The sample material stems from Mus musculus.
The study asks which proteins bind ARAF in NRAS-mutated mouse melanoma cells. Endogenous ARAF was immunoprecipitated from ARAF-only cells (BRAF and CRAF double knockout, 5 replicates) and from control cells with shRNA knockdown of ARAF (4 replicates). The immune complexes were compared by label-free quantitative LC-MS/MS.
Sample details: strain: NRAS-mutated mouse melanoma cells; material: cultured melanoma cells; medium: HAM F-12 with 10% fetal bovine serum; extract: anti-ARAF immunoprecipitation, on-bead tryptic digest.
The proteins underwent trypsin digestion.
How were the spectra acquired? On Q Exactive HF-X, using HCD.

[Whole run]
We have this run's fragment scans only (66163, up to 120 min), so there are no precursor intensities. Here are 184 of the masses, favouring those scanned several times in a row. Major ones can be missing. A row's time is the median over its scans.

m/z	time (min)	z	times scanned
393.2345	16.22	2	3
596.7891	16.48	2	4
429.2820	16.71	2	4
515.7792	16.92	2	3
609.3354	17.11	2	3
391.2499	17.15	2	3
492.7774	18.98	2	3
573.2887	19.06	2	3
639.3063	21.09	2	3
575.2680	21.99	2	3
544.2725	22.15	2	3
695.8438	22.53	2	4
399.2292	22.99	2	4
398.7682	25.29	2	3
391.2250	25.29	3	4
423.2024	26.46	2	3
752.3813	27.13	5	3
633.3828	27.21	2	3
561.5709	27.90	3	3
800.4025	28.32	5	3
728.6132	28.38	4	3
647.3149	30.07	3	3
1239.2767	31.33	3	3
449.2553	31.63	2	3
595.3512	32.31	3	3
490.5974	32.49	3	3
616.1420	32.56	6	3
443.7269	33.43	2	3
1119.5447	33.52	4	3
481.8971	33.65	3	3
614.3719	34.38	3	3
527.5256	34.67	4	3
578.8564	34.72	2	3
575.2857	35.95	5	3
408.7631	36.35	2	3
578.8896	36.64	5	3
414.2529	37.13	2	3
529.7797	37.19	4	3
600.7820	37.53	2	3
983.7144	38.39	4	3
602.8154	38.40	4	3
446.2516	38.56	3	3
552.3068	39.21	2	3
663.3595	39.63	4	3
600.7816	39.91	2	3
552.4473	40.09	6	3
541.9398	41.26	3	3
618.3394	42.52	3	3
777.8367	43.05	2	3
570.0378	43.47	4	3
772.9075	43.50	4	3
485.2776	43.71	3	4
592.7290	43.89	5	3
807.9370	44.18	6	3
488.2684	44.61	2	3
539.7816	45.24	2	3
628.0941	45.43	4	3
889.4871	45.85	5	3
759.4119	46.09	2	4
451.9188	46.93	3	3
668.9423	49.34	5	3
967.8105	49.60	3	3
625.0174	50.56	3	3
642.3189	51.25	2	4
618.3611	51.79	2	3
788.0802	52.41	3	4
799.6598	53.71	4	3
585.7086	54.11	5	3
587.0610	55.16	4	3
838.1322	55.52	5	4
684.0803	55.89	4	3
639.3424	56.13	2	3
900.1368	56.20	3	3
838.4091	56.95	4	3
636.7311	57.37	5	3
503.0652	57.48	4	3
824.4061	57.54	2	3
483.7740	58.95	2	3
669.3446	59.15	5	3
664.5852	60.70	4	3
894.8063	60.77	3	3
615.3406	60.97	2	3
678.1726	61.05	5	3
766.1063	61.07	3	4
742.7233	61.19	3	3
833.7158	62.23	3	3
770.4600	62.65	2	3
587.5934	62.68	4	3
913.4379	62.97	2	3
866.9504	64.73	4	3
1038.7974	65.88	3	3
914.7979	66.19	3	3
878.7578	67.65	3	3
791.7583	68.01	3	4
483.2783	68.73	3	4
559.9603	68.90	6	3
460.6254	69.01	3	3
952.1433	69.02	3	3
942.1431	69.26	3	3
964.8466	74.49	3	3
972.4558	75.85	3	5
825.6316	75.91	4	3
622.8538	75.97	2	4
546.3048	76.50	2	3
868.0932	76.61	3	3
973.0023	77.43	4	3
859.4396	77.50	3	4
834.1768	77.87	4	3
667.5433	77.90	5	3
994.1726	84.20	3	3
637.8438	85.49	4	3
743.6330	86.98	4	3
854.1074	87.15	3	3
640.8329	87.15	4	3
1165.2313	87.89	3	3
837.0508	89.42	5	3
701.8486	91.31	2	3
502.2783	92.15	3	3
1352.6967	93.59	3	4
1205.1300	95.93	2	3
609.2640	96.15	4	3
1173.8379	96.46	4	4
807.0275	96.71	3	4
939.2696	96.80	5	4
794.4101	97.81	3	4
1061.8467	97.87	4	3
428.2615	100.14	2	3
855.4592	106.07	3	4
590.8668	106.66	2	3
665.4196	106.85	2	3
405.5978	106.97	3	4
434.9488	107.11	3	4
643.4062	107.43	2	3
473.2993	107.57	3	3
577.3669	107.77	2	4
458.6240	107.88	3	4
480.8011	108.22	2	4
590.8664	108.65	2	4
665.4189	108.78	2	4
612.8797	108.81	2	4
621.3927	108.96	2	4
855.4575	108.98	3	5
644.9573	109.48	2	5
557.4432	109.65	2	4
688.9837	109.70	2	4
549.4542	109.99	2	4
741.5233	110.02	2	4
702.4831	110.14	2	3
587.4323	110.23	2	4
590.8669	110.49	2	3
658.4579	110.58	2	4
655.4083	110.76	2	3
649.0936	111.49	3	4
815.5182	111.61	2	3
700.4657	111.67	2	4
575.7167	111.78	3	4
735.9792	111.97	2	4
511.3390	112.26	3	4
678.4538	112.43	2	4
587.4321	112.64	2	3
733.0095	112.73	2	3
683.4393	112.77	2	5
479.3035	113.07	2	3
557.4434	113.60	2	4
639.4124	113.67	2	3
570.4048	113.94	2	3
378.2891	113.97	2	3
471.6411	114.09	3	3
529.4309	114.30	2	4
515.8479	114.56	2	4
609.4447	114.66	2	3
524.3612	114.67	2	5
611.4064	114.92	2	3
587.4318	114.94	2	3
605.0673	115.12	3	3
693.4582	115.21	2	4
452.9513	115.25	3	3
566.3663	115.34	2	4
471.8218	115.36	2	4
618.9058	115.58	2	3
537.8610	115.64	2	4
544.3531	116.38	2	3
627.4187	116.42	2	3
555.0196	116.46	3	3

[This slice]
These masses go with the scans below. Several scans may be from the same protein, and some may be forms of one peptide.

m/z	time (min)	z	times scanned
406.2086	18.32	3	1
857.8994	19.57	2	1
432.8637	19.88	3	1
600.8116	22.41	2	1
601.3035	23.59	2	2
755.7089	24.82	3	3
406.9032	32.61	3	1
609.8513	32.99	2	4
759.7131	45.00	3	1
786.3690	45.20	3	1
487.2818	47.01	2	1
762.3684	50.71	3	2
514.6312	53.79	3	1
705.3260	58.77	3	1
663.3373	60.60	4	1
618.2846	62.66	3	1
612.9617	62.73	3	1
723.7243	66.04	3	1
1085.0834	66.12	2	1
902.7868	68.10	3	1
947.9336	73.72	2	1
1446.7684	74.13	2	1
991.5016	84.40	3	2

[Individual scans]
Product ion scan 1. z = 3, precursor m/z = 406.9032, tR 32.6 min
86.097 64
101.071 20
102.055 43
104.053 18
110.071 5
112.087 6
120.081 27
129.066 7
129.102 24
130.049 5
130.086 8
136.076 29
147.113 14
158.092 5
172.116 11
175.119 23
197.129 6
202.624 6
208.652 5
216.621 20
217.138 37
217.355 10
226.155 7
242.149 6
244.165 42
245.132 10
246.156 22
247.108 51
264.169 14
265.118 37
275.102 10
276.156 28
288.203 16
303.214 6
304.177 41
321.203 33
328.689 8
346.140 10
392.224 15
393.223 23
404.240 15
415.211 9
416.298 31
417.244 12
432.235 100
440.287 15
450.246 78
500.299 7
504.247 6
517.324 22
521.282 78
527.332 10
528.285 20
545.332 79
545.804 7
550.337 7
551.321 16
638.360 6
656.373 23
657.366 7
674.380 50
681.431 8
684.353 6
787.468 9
Sequence: RFQLEELRK 0.99
From: Ataxin-2-like protein (Atxn2l, Q7TQH0)
Peak labels:
ion	m/z
y1	147.113
y2	303.214
y3	416.298
y3^2	208.652
y5	674.380
y6	787.468
b2	304.177
b3	432.235
b3^2	216.621
y1-18	129.102
y1-17	130.086
y4-18	527.332
y4-18^2	264.169
y5-18	656.373
y5-18^2	328.689
b3-17	415.211
a3	404.240
internal QL	242.149
imm L/I	86.097
imm Q	101.071
imm E	102.055
imm R-17	112.087
imm F	120.081

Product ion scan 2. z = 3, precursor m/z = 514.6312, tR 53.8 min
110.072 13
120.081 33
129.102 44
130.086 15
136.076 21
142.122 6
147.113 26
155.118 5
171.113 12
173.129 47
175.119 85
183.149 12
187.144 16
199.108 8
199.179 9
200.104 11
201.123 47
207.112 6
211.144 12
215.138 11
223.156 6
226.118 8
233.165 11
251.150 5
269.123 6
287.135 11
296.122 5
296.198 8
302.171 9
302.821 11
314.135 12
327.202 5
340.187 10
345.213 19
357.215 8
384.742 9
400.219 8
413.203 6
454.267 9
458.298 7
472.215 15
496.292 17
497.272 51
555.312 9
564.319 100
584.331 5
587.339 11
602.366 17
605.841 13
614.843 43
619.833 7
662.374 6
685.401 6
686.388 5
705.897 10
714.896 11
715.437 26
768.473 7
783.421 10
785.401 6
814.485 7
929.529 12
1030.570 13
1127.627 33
Sequence: LSLTPTDVKELPTK 0.99
From: Ataxin-2-like protein (Atxn2l, Q7TQH0)
Peak labels:
ion	m/z
y1	147.113
y3	345.213
y4	458.298
y5	587.339
y6	715.437
y8	929.529
y9	1030.570
y10	1127.627
y10^2	564.319
y11^2	614.843
y13^2	714.896
b2	201.123
y1-18	129.102
y1-17	130.086
y3-18	327.202
y10-18^2	555.312
y11-18^2	605.841
y12-18^2	662.374
y13-18^2	705.897
b3-18	296.198
a2	173.129
internal TP-28	171.113
internal LP-28	183.149
internal LT-28	187.144
internal TP	199.108
internal LP	211.144
internal LT	215.138
internal PTD-18	296.122
internal SLT	302.171
internal PTD	314.135
internal ELP	340.187
internal VKE	357.215
internal PTDV	413.203

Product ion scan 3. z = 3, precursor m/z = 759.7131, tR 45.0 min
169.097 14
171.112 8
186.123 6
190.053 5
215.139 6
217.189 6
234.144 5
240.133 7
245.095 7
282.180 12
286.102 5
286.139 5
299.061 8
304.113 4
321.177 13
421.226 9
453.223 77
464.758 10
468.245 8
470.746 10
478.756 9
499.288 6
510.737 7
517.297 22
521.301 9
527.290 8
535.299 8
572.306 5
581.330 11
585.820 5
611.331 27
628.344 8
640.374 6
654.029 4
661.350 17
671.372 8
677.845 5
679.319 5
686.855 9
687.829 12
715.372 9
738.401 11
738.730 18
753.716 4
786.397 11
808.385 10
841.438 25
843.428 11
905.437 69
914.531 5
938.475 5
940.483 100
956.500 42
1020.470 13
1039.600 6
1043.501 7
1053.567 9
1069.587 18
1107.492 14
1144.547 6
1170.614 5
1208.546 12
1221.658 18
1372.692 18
Sequence: GKEKEVDGLLTSDPM(ox)GSPVSSK 0.99
From: Ataxin-2-like protein (Atxn2l, Q7TQH0)
Peak labels:
ion	m/z
y2	234.144
y3	321.177
y5	517.297
y7	661.350
y8	808.385
y9	905.437
y9^2	453.223
y10	1020.470
y10^2	510.737
y11	1107.492
y12	1208.546
b2	186.123
b5	572.306
b6	671.372
b7	786.397
b8	843.428
b9	956.500
b9^2	478.756
b10	1069.587
b10^2	535.299
b11^2	585.820
b13	1372.692
b13^2	686.855
y5-18	499.288
y9-64	841.438
y9-64^2	421.226
y11-64	1043.501
y12-64	1144.547
b2-17	169.097
b13-18^2	677.845
p-18^3	753.716
internal GL	171.112
internal LT	215.139
internal PM(ox)	245.095
internal TSD-18	286.102
internal DGL	286.139
internal TSD	304.113

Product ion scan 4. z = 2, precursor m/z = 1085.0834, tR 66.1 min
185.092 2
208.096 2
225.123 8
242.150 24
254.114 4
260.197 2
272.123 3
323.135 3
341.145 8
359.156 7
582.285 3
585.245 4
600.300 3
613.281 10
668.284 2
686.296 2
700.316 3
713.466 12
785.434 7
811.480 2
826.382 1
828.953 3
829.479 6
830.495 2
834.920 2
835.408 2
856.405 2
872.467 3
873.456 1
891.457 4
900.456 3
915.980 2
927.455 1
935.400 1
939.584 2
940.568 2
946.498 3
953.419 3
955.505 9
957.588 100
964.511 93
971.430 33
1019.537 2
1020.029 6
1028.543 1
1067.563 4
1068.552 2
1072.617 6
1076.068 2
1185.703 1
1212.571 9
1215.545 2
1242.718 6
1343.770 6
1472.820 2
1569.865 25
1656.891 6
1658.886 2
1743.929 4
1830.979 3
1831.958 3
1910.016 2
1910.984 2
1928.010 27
Sequence: LQPSSSPETGLDPFPSRILK 0.99
From: Ataxin-2-like protein (Atxn2l, Q7TQH0)
Peak labels:
ion	m/z
y2	260.197
y6	713.466
y8	957.588
y9	1072.617
y10	1185.703
y11	1242.718
y12	1343.770
y13	1472.820
y14	1569.865
y14^2	785.434
y15	1656.891
y15^2	828.953
y16	1743.929
y16^2	872.467
y17	1830.979
y17^2	915.980
y18	1928.010
y18^2	964.511
y19^2	1028.543
b2	242.150
b6	600.300
b8	826.382
b9	927.455
b12	1212.571
y8-18	939.584
y8-17	940.568
y18-18	1910.016
y18-17	1910.984
y19-18^2	1019.537
y19-17^2	1020.029
b2-17	225.123
b6-18	582.285
p-18^2	1076.068
internal PS	185.092
internal PSS-18	254.114
internal PSS	272.123
internal PSSS	359.156
internal PETGLD	613.281

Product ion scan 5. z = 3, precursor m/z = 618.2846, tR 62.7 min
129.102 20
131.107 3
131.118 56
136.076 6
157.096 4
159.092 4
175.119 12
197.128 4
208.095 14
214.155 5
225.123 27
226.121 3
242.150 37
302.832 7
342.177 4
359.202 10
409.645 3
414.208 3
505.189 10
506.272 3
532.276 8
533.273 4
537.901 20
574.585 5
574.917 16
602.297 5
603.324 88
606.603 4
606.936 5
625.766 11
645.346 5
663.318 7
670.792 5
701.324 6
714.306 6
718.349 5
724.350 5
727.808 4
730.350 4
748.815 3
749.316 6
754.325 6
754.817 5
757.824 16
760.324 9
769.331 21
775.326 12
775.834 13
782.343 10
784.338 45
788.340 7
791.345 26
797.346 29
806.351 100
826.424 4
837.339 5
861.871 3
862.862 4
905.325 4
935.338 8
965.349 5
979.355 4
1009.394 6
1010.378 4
Relative to scan 4, the neutral mass is about 316.32 Da lighter. Recurring here: that scan's b2. Moved by the same mass, divided by the ion's charge: scan 4's y15^2 to 670.792 (y12^2 here), y16^2 to 714.306 (y13^2 here), y17^2 to 757.824 (y14^2 here), y18^2 to 806.351 (y15^2 here).
Sequence: LQPSSSPETGLDPFPSR with a calcium ion in place of two protons (+37.947 Da); the site is not settled 0.90
From: Ataxin-2-like protein (Atxn2l, Q7TQH0)
Peak labels:
ion	m/z
y1	175.119
y3	359.202
y4	506.272
y5	603.324
y6	718.349
y12^2	670.792
y13^2	714.306
y14^2	757.824
y15^2	806.351
y15^3	537.901
b2	242.150
y3-17	342.177
y6-17	701.324
y14-18^2	748.815
y14-17^2	749.316
y15-18^2	797.346
y16-17^2	861.871
b2-17	225.123
a2	214.155

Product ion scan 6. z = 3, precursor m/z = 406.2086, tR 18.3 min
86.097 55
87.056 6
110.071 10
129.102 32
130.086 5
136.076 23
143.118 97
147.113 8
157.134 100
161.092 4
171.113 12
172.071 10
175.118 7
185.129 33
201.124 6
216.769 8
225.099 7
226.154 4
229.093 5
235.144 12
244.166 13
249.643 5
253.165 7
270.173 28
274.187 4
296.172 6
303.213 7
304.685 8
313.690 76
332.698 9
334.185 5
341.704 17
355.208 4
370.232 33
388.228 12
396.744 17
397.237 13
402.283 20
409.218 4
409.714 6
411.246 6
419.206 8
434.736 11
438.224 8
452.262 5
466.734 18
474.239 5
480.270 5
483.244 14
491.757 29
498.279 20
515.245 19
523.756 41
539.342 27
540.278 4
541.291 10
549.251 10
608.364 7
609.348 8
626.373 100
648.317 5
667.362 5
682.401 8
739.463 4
Sequence: GINGGPSRM(ox)SPK 0.99
From: Ataxin-2-like protein (Atxn2l, Q7TQH0)
Peak labels:
ion	m/z
y1	147.113
y2	244.166
y7^2	409.714
y8^2	438.224
y9^2	466.734
y10^2	523.756
b2	171.113
y1-18	129.102
y1-17	130.086
y2-18	226.154
y9-64^2	434.736
y10-64^2	491.757
y10-17^2	515.245
a2	143.118
internal NGG	229.093
imm L/I	86.097
imm N	87.056

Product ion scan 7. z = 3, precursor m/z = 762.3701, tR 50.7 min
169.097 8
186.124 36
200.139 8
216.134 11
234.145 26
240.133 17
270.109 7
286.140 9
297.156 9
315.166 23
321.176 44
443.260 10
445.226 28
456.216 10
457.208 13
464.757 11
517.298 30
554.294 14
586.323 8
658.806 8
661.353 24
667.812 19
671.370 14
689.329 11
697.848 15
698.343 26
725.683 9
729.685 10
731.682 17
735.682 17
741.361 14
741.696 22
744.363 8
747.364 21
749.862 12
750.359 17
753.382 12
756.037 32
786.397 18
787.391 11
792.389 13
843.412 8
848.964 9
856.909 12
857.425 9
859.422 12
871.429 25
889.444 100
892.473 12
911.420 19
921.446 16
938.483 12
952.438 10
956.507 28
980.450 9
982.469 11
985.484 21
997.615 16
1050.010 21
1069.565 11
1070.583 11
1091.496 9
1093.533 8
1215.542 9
Sequence: no confident match

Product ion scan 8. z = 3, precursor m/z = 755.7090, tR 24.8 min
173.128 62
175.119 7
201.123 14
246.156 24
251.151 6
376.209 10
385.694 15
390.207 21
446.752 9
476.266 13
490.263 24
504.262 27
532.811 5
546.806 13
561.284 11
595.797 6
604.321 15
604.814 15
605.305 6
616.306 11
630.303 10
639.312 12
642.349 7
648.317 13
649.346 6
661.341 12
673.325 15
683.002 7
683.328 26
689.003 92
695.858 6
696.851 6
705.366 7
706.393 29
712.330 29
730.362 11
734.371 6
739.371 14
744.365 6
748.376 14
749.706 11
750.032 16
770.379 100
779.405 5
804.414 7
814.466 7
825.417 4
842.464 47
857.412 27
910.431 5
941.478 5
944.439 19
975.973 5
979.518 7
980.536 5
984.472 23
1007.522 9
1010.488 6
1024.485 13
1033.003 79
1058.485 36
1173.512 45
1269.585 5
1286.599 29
Sequence: SLPPRGPHHLDNSSPGPGSEAR 0.99
From: Ataxin-2-like protein (Atxn2l, Q7TQH0)
Peak labels:
ion	m/z
y1	175.119
y2	246.156
y6	616.306
y7	673.325
y8	770.379
y8^2	385.694
y9	857.412
y10	944.439
y11	1058.485
y12	1173.512
y13	1286.599
y14^2	712.330
y19^2	984.472
y20^2	1033.003
y20^3	689.003
b2	201.123
b8	842.464
b9	979.518
b9^2	490.263
b10^2	546.806
b11^2	604.321
b12^2	661.341
b14^2	748.376
b16^2	825.417
b20^2	1010.488
y20-17^2	1024.485
b13-18^2	695.858
b14-18^2	739.371
a2	173.128
a8	814.466
p-18^3	749.706
p-17^3	750.032
internal HL	251.151
internal PPRGPH	642.349

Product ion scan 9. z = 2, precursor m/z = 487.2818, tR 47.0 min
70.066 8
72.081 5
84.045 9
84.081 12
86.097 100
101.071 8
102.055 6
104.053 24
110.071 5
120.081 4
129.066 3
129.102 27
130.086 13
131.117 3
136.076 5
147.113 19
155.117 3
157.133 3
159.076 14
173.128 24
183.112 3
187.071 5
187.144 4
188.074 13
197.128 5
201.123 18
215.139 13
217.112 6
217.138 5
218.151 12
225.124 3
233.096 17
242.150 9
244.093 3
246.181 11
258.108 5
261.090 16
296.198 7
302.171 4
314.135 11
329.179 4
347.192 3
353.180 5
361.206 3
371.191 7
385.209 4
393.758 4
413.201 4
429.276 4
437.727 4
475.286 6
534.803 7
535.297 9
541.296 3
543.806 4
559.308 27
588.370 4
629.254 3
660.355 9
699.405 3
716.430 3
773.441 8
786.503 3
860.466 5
Relative to scan 2, this peptide measures about 568.32 Da lighter. Recurring here: that scan's b2 and y1. Shifted by that mass: scan 2's y8 to 361.206 (y3 here), y10 to 559.308 (y5 here).
Sequence: LSLTPTDVK 0.99
From: Ataxin-2-like protein (Atxn2l, Q7TQH0)
Peak labels:
ion	m/z
y1	147.113
y2	246.181
y3	361.206
y5	559.308
y6	660.355
y7	773.441
y8	860.466
b2	201.123
y1-18	129.102
y1-17	130.086
y5-18	541.296
b2-18	183.112
b3-18	296.198
a2	173.128
internal LT-28	187.144
internal LT-18	197.128
internal LT	215.139
internal SLT	302.171
internal PTD	314.135
internal PTDV	413.201
imm P	70.066
imm V	72.081
imm K-17	84.081
imm L/I	86.097

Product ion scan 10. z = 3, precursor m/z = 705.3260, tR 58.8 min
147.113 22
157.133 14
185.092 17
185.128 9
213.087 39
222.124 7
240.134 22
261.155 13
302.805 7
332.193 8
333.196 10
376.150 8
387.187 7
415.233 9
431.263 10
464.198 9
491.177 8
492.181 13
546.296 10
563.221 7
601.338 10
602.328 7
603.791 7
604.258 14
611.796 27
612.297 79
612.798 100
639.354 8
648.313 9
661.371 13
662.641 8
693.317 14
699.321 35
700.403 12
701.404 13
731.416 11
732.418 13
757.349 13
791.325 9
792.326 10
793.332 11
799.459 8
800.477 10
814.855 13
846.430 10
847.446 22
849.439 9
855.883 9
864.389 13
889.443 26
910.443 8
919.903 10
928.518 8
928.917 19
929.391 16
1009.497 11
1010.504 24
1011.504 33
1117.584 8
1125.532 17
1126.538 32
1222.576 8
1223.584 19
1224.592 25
Sequence: EKEVDGLLTSDPMGSPVSSK, carrying a calcium ion in place of two protons (+37.947 Da) at an undetermined site 0.35
From: Ataxin-2-like protein (Atxn2l, Q7TQH0), if the peptide is right
Peak labels:
ion	m/z
y1	147.113
y9	889.443
y15^2	757.349
y16^2	814.855
y17^2	864.389
y18^2	928.917
b3	387.187
y17-17^2	855.883
y18-18^2	919.903
b2-18	240.134
b3-18^2	185.092
b11-18^2	604.258
p-18^3	699.321

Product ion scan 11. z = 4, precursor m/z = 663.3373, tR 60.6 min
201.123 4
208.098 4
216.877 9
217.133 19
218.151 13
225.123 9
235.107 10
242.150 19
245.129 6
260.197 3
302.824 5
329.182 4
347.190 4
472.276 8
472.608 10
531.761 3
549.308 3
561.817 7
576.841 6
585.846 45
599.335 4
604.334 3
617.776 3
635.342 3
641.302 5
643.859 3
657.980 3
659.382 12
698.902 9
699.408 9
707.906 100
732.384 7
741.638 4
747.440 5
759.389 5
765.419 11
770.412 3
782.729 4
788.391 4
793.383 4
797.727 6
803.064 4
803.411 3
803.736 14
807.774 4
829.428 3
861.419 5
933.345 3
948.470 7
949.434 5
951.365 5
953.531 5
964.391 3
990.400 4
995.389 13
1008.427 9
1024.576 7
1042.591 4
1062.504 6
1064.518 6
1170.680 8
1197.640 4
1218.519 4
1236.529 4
Sequence: LQPSSSPETGLDPFPSRILKEEAK + an aluminium ion in place of three protons (+23.958 Da) (site open) 0.40
From: Ataxin-2-like protein (Atxn2l, Q7TQH0), if the peptide is right
Peak labels:
ion	m/z
y2	218.151
y3	347.190
y5	604.334
y10	1170.680
y10^2	585.846
y11^2	659.382
y12^2	707.906
y12^3	472.276
y13^2	765.419
y22^3	803.736
b2	242.150
b10	1008.427
b12	1236.529
y2-17	201.123
y3-18	329.182
y6-18	699.408
y10-18^2	576.841
y12-18^2	698.902
b2-17	225.123
b10-18	990.400
b12-18	1218.519
internal PF-28	217.133
internal PF	245.129
y12^3 13C	472.608

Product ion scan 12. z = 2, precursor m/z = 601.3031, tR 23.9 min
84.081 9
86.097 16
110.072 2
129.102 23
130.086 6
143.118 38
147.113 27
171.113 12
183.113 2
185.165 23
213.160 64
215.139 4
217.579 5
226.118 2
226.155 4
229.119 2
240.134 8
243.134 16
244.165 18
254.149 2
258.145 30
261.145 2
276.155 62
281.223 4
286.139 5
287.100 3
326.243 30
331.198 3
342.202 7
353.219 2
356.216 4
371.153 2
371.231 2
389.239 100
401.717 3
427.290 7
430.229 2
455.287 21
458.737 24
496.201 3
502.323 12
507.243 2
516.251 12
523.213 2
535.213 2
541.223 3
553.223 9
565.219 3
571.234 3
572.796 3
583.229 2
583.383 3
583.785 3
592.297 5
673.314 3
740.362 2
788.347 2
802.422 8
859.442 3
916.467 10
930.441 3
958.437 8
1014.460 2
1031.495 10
Relative to scan 6, the neutral mass is about 15.01 Da lighter. Recurring here: scan 6's b2, y1 and y2. Moved by the same mass, divided by the ion's charge: that scan's y10^2 to 516.251.
Sequence: GIN(deam)GGPSRMSPK 0.99
From: Ataxin-2-like protein (Atxn2l, Q7TQH0)
Peak labels:
ion	m/z
y1	147.113
y2	244.165
y3	331.198
y7	802.422
y7^2	401.717
y8	859.442
y8^2	430.229
y9	916.467
y9^2	458.737
y10	1031.495
y10^2	516.251
y11^2	572.796
b2	171.113
b3	286.139
b8	740.362
b10	958.437
y1-18	129.102
y1-17	130.086
y2-18	226.155
y10-17	1014.460
y10-18^2	507.243
a2	143.118
a3	258.145
a10	930.441
p-18^2	592.297
imm K-17	84.081
imm L/I	86.097

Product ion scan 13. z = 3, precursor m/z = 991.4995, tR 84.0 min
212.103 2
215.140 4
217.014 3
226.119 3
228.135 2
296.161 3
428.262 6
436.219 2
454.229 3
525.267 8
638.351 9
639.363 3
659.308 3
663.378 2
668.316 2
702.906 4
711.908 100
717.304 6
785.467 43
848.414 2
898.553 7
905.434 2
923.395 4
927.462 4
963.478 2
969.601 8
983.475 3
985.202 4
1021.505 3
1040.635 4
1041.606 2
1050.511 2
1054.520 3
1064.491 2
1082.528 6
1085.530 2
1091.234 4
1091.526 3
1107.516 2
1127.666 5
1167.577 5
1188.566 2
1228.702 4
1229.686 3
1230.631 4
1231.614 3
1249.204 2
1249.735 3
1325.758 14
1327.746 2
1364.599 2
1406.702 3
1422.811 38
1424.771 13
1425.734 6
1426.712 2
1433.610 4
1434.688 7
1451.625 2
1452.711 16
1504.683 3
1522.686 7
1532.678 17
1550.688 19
Sequence: TLSS(ph)PSNRPSGEASVPPTSAALPFLPVGR 0.70; alternatively TLS(ph)SPSNRPSGEASVPPTSAALPFLPVGR 0.20; alternatively TLSSPS(ph)NRPSGEASVPPTSAALPFLPVGR 0.05
Same sequence; the site is what is uncertain.
From: Ataxin-2-like protein (Atxn2l, Q7TQH0)
Peak labels, assuming the first:
ion	m/z
y4	428.262
y7	785.467
y8	898.553
y9	969.601
y10	1040.635
y11	1127.666
y12	1228.702
y13	1325.758
y13^2	663.378
y14	1422.811
y14^2	711.908
b2	215.140
b8	923.395
b13	1364.599
b14	1451.625
b15	1550.688
y14-18^2	702.906
b14-18	1433.610
b14-18^2	717.304
b15-98	1452.711
b15-18	1532.678
b22-18^2	1085.530
b24-98^2	1167.577
a15	1522.686
internal PPT	296.161
internal PPTSA	454.229
internal PPTSAA	525.267

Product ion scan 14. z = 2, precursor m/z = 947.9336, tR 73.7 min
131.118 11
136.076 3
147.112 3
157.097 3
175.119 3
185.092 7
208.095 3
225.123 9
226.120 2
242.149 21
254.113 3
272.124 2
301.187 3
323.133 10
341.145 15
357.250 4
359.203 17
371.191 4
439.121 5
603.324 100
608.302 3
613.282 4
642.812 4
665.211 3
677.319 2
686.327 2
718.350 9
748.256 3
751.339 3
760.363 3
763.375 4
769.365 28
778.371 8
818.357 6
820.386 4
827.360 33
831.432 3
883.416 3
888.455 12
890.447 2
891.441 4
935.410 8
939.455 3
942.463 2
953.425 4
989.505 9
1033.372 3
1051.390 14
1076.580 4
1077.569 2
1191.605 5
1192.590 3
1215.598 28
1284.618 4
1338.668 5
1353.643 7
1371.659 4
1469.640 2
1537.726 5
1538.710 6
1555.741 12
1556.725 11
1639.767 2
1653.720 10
Compared with scan 5, this peptide measures about 42.02 Da heavier. The peaks in common include that scan's b2, y1, y3, y5 and y6. Moved by the same mass, divided by the ion's charge: that scan's y15^2 to 827.360.
Sequence: LQPSSS(ph)PETGLDPFPSR 0.98
From: Ataxin-2-like protein (Atxn2l, Q7TQH0)
Peak labels:
ion	m/z
y1	175.119
y3	359.203
y5	603.324
y6	718.350
y7	831.432
y8	888.455
y9	989.505
y11	1215.598
y11^2	608.302
y13	1469.640
y15	1653.720
y15^2	827.360
b2	242.149
y12-98	1284.618
y12-98^2	642.812
y13-98	1371.659
y13-98^2	686.327
y15-98	1555.741
y15-98^2	778.371
y15-18^2	818.357
b2-17	225.123
internal PS-28	157.097
internal PS	185.092
internal QP	226.120
internal PSS-18	254.113
internal PSS	272.124
internal PSSS(ph)	439.121
internal PETGLD	613.282

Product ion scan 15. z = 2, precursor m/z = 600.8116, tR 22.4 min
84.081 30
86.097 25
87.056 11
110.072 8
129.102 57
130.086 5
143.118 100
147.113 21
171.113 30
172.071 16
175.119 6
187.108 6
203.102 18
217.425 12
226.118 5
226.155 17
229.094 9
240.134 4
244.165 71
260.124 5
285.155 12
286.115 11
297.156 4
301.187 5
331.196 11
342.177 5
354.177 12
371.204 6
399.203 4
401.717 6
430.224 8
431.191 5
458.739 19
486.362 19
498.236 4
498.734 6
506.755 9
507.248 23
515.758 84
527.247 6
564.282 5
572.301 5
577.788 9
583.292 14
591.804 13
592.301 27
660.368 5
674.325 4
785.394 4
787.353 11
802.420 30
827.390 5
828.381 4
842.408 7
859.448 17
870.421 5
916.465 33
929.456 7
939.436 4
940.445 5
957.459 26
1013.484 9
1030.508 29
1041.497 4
Against scan 12, this peptide measures about 0.98 Da lighter. Recurring here: that scan's y2, y3, y7, y7^2, y8, y8^2, y9 and y9^2. Moved by the same mass, divided by the ion's charge: that scan's b3 to 285.155, b10 to 957.459, y10 to 1030.508, y10^2 to 515.758, y11^2 to 572.301.
Sequence: GINGGPSRMSPK 0.99
From: Ataxin-2-like protein (Atxn2l, Q7TQH0)
Peak labels:
ion	m/z
y1	147.113
y2	244.165
y3	331.196
y7	802.420
y7^2	401.717
y8	859.448
y8^2	430.224
y9	916.465
y9^2	458.739
y10	1030.508
y10^2	515.758
y11^2	572.301
b2	171.113
b3	285.155
b4	342.177
b5	399.203
b7	583.292
b9	870.421
b10	957.459
y1-18	129.102
y1-17	130.086
y2-18	226.155
y7-17	785.394
y8-17	842.408
y10-17	1013.484
y10-18^2	506.755
y10-17^2	507.248
b10-18	939.436
b10-17	940.445
a2	143.118
a5	371.204
a10	929.456
p-18^2	591.804
p-17^2	592.301
internal NG	172.071
internal NGG	229.094
imm K-17	84.081
imm L/I	86.097
imm N	87.056

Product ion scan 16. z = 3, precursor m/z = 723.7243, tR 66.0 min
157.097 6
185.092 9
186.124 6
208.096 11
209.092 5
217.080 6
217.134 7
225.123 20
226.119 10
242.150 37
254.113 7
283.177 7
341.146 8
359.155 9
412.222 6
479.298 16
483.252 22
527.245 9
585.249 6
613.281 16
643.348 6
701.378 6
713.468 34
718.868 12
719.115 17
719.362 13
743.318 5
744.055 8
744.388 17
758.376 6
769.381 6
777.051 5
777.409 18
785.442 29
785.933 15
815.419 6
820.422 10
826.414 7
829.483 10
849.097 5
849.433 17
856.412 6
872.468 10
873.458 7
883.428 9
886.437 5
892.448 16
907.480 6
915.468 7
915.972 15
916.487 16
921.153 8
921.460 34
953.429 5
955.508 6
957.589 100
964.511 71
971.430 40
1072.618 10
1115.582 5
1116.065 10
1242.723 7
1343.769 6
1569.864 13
Same neutral mass as scan 4, at another charge and at about the same time. Shared peaks include that scan's y8, y9, y11, y12, y14, y14^2, y16^2 and y18^2.
Sequence: LQPSSSPETGLDPFPSRILK 0.90
From: Ataxin-2-like protein (Atxn2l, Q7TQH0)
Peak labels:
ion	m/z
y6	713.468
y8	957.589
y8^2	479.298
y9	1072.618
y11	1242.723
y12	1343.769
y14	1569.864
y14^2	785.442
y16^2	872.468
y18^2	964.511
b2	242.150
y17-17^2	907.480
y18-18^2	955.508
b2-17	225.123
internal PS-28	157.097
internal PS	185.092
internal QP	226.119
internal PSSS	359.155
internal PSSSPE	585.249
internal PETGLD	613.281

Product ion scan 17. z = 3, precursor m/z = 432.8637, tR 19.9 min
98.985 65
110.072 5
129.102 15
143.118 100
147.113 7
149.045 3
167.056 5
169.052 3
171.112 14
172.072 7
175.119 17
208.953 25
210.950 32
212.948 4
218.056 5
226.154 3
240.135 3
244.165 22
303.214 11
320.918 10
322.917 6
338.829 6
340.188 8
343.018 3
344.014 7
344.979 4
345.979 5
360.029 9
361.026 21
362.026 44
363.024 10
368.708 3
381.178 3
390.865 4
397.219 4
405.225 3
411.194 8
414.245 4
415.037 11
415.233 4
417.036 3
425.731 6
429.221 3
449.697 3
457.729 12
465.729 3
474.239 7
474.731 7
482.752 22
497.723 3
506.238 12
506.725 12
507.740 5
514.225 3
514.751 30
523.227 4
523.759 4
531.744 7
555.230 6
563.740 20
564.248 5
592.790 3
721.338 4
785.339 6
Compared with scan 6, the neutral mass is about 79.97 Da heavier. Shared peaks include scan 6's b2, y1 and y2. Shifted by that mass, divided by the ion's charge: that scan's y7^2 to 449.697, y10^2 to 563.740.
Sequence: GINGGPSRM(ox)S(ph)PK 0.85; alternatively GINGGPS(ph)RM(ox)SPK 0.10
Same sequence; the site is what is uncertain.
From: Ataxin-2-like protein (Atxn2l, Q7TQH0)
Peak labels, assuming the first:
ion	m/z
y1	147.113
y2	244.165
y7^2	449.697
y10^2	563.740
b2	171.112
y1-18	129.102
y2-18	226.154
y8-98^2	429.221
y9-98^2	457.729
y10-98^2	514.751
y10-64^2	531.744
y10-17^2	555.230
a2	143.118

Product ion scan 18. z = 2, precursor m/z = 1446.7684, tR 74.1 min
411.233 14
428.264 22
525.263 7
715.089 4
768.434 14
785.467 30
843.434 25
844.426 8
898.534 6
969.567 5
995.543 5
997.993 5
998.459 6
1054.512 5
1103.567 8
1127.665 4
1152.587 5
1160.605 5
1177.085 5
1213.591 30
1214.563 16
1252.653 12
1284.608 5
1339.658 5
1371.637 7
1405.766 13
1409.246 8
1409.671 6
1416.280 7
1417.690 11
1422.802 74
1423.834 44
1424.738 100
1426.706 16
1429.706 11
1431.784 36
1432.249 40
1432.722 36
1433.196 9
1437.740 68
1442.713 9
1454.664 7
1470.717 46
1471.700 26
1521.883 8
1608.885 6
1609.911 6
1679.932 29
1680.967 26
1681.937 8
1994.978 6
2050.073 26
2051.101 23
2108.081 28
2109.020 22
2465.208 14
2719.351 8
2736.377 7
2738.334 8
Sequence: TLSSPSNRPSGEASVPPTSAALPFLPVGR 0.90
From: Ataxin-2-like protein (Atxn2l, Q7TQH0)
Peak labels:
ion	m/z
y4	428.264
y7	785.467
y8	898.534
y11	1127.665
y14	1422.802
y15	1521.883
y16	1608.885
y17	1679.932
y21	2050.073
y23^2	1160.605
y25^2	1252.653
b8	843.434
b12	1213.591
b13	1284.608
b14	1371.637
b15	1470.717
b21	1994.978
b21^2	997.993
b22	2108.081
y4-17	411.233
y7-17	768.434
y14-17	1405.766
a15	1442.713
p-18^2	1437.740
internal PPTSAA	525.263

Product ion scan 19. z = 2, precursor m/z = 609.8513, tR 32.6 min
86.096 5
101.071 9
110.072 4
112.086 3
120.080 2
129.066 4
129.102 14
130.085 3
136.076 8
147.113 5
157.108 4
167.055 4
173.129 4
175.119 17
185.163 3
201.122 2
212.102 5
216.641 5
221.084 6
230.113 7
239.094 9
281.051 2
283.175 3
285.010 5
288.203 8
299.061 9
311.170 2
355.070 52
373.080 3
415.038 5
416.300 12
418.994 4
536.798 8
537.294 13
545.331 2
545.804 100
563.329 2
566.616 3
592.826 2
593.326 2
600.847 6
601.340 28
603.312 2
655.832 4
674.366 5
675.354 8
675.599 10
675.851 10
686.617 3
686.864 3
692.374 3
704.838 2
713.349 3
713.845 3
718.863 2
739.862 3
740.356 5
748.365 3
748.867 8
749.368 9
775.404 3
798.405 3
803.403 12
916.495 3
Sequence: RFQLEELRK 0.98
From: Ataxin-2-like protein (Atxn2l, Q7TQH0)
Peak labels:
ion	m/z
y1	147.113
y3	416.300
y4	545.331
b5	674.366
b6	803.403
b7	916.495
b8^2	536.798
y1-18	129.102
y1-17	130.085
a6	775.404
p-18^2	600.847
p-17^2	601.340
imm L/I	86.096
imm Q	101.071
imm R-17	112.086
imm F	120.080

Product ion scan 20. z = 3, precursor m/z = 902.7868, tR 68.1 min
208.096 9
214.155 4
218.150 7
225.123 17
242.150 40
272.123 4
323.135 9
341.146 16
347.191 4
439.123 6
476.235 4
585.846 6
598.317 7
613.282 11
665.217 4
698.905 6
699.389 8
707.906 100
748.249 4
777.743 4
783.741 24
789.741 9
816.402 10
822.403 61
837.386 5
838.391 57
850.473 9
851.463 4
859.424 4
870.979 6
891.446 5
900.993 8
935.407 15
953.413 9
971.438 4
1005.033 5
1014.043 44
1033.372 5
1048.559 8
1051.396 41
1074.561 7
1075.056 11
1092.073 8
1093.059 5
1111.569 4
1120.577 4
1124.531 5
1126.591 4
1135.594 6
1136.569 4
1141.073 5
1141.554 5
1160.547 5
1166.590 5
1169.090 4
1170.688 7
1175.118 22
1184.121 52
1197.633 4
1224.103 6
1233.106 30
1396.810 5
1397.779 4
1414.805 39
Against scan 14, this peptide measures about 811.49 Da heavier. Recurring here: that scan's b2. Shifted by that mass, divided by the ion's charge: scan 14's y3 to 1170.688 (y10 here), y5 to 1414.805 (y12 here), y11^2 to 1014.043 (y18^2 here), y15^2 to 1233.106 (y22^2 here).
Sequence: LQPSSS(ph)PETGLDPFPSRILKEEAK 0.95
From: Ataxin-2-like protein (Atxn2l, Q7TQH0)
Peak labels:
ion	m/z
y2	218.150
y3	347.191
y4	476.235
y10	1170.688
y10^2	585.846
y12	1414.805
y12^2	707.906
y15^2	850.473
y16^2	900.993
y18^2	1014.043
y22^2	1233.106
y22^3	822.403
b2	242.150
y12-17	1397.779
y12-18^2	698.905
y12-17^2	699.389
y18-18^2	1005.033
y19-98^2	1048.559
y20-98^2	1092.073
y21-98^2	1135.594
y22-98^2	1184.121
y22-18^2	1224.103
b2-17	225.123
a2	214.155
internal PSS	272.123
internal PSSS(ph)	439.123
internal PETGLD	613.282
internal PSSS(ph)PE	665.217

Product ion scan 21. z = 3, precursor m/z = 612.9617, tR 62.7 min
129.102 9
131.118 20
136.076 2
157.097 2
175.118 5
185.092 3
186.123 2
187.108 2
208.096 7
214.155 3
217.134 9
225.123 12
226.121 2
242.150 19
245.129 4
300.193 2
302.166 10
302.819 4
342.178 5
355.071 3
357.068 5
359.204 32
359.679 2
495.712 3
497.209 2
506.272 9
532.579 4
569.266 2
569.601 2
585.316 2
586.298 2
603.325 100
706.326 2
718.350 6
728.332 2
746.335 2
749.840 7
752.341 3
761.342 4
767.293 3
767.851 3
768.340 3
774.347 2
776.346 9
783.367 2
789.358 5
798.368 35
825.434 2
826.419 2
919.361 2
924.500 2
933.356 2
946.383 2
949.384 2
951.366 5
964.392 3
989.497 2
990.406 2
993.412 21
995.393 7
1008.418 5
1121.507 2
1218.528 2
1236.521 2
Compared with scan 5, the neutral mass is about 15.97 Da lighter. Recurring here: scan 5's b2, y1, y3, y4, y5 and y6. Moved by the same mass, divided by the ion's charge: scan 5's y13^2 to 706.326, y14^2 to 749.840, y15^2 to 798.368, y15^3 to 532.579.
Sequence: LQPSSSPETGLDPFPSR plus a sodium ion in place of a proton (+21.982 Da), site not determined 0.90
From: Ataxin-2-like protein (Atxn2l, Q7TQH0)
Peak labels:
ion	m/z
y1	175.118
y3	359.204
y4	506.272
y5	603.325
y5^2	302.166
y6	718.350
y6^2	359.679
y9	989.497
y13^2	706.326
y14^2	749.840
y15^2	798.368
y15^3	532.579
b2	242.150
y3-17	342.178
y5-18	585.316
y5-17	586.298
y15-18^2	789.358
b2-17	225.123
a2	214.155
internal PS-28	157.097
internal PS	185.092
internal PF-28	217.134
internal PF	245.129

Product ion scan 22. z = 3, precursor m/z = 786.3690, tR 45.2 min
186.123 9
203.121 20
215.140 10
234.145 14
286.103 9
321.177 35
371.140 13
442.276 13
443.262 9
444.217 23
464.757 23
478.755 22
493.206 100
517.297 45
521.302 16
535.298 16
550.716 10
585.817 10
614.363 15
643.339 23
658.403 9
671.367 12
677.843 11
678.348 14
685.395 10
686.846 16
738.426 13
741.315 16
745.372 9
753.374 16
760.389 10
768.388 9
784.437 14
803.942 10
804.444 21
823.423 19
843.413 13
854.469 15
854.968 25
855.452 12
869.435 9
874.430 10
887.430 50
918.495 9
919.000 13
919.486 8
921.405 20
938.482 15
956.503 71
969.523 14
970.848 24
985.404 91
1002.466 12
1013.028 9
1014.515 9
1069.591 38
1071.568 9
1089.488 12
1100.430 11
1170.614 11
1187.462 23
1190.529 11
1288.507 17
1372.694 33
Relative to scan 3, the neutral mass is about 79.97 Da heavier. The peaks in common include scan 3's b10, b10^2, b11^2, b13, b13^2, y2, y3 and y5. Shifted by that mass, divided by the ion's charge: scan 3's y7 to 741.315, y9 to 985.404, y9^2 to 493.206, y10 to 1100.430, y10^2 to 550.716.
Sequence: GKEKEVDGLLTSDPM(ox)GS(ph)PVSSK 0.85; alternatively GKEKEVDGLLTSDP(ox)MGS(ph)PVSSK 0.15
Same sequence; the site is what is uncertain.
From: Ataxin-2-like protein (Atxn2l, Q7TQH0)
Peak labels, assuming the first:
ion	m/z
y2	234.145
y3	321.177
y5	517.297
y7	741.315
y9	985.404
y9^2	493.206
y10	1100.430
y10^2	550.716
y11	1187.462
y12	1288.507
b2	186.123
b4	443.262
b6	671.367
b8	843.413
b9	956.503
b9^2	478.755
b10	1069.591
b10^2	535.298
b11^2	585.817
b13	1372.694
b13^2	686.846
y7-98	643.339
y9-98	887.430
y9-64	921.405
y9-98^2	444.217
y11-98	1089.488
y12-98	1190.529
b7-18	768.388
b9-18	938.482
b13-18^2	677.843
internal LT	215.140
b13-18^2 13C	678.348

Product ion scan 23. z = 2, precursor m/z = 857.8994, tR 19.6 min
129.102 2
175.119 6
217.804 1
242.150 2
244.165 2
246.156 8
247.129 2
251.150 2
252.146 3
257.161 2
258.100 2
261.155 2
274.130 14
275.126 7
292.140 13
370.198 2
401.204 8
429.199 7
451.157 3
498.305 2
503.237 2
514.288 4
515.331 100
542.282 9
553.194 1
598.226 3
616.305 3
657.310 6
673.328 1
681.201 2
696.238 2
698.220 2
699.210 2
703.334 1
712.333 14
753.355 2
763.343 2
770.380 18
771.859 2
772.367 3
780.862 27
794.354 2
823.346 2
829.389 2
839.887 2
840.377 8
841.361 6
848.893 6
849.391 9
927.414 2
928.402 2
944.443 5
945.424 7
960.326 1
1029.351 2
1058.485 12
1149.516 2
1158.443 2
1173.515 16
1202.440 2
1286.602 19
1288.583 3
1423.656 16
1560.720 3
Against scan 8, this peptide measures about 550.32 Da lighter. Shared peaks include that scan's y6, y7, y8, y10, y11, y12, y13 and y14^2. Shifted by that mass: that scan's b8 to 292.140 (b3 here), b9 to 429.199 (b4 here).
Sequence: GPHHLDNSSPGPGSEAR 0.99
From: Ataxin-2-like protein (Atxn2l, Q7TQH0)
Peak labels:
ion	m/z
y1	175.119
y2	246.156
y6	616.305
y7	673.328
y8	770.380
y10	944.443
y11	1058.485
y12	1173.515
y13	1286.602
y14	1423.656
y14^2	712.333
y15	1560.720
y15^2	780.862
y16^2	829.389
b3	292.140
b4	429.199
b5	542.282
b6	657.310
b9	945.424
y14-18^2	703.334
y15-18^2	771.859
b3-18	274.130
b8-18	840.377
b8-17	841.361
b9-18	927.414
a4	401.204
a5	514.288
p-18^2	848.893
p-17^2	849.391
internal HH-28	247.129
internal HL	251.150
internal HH	275.126
internal HHLD	503.237
y15-18^2 13C	772.367

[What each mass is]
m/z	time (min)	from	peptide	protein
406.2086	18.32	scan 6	GINGGPSRM(ox)SPK	Atxn2l
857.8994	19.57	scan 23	GPHHLDNSSPGPGSEAR	Atxn2l
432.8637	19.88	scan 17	GINGGPSRM(ox)S(ph)PK (site uncertain)	Atxn2l
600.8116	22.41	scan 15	GINGGPSRMSPK	Atxn2l
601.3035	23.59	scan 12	GIN(deam)GGPSRMSPK	Atxn2l
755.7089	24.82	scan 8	SLPPRGPHHLDNSSPGPGSEAR	Atxn2l
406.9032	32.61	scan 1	RFQLEELRK	Atxn2l
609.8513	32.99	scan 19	RFQLEELRK	Atxn2l
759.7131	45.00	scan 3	GKEKEVDGLLTSDPM(ox)GSPVSSK	Atxn2l
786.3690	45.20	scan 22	GKEKEVDGLLTSDPM(ox)GS(ph)PVSSK (site uncertain)	Atxn2l
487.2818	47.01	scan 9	LSLTPTDVK	Atxn2l
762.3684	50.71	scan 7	unknown	-
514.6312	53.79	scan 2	LSLTPTDVKELPTK	Atxn2l
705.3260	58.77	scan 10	EKEVDGLLTSDPMGSPVSSK with a calcium ion in place of two protons (+37.947 Da); the site is not settled (only a guess)	Atxn2l, if the peptide is right
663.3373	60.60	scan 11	LQPSSSPETGLDPFPSRILKEEAK plus an aluminium ion in place of three protons (+23.958 Da), site not determined (only a guess)	Atxn2l, if the peptide is right
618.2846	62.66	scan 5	LQPSSSPETGLDPFPSR with a calcium ion in place of two protons (+37.947 Da); the site is not settled	Atxn2l
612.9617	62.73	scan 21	LQPSSSPETGLDPFPSR with a sodium ion in place of a proton (+21.982 Da); the site is not settled	Atxn2l
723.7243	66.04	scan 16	LQPSSSPETGLDPFPSRILK	Atxn2l
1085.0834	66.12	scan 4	LQPSSSPETGLDPFPSRILK	Atxn2l
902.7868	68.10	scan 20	LQPSSS(ph)PETGLDPFPSRILKEEAK	Atxn2l
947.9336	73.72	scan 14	LQPSSS(ph)PETGLDPFPSR	Atxn2l
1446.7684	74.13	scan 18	TLSSPSNRPSGEASVPPTSAALPFLPVGR	Atxn2l
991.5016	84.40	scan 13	TLSS(ph)PSNRPSGEASVPPTSAALPFLPVGR (site uncertain)	Atxn2l

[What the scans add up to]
- Scans 1, 2, 3, 4, 5, 6, 8, 9, 12, 13, 14, 15, 16, 17, 18, 19, 20, 21, 22 and 23: 11 peptides of Ataxin-2-like protein (Atxn2l, Q7TQH0). These scans cover residues 376-409, 419-447, 502-515, 542-550 and 557-602 of its 1049 residues. Scans 10 and 11 may belong here too.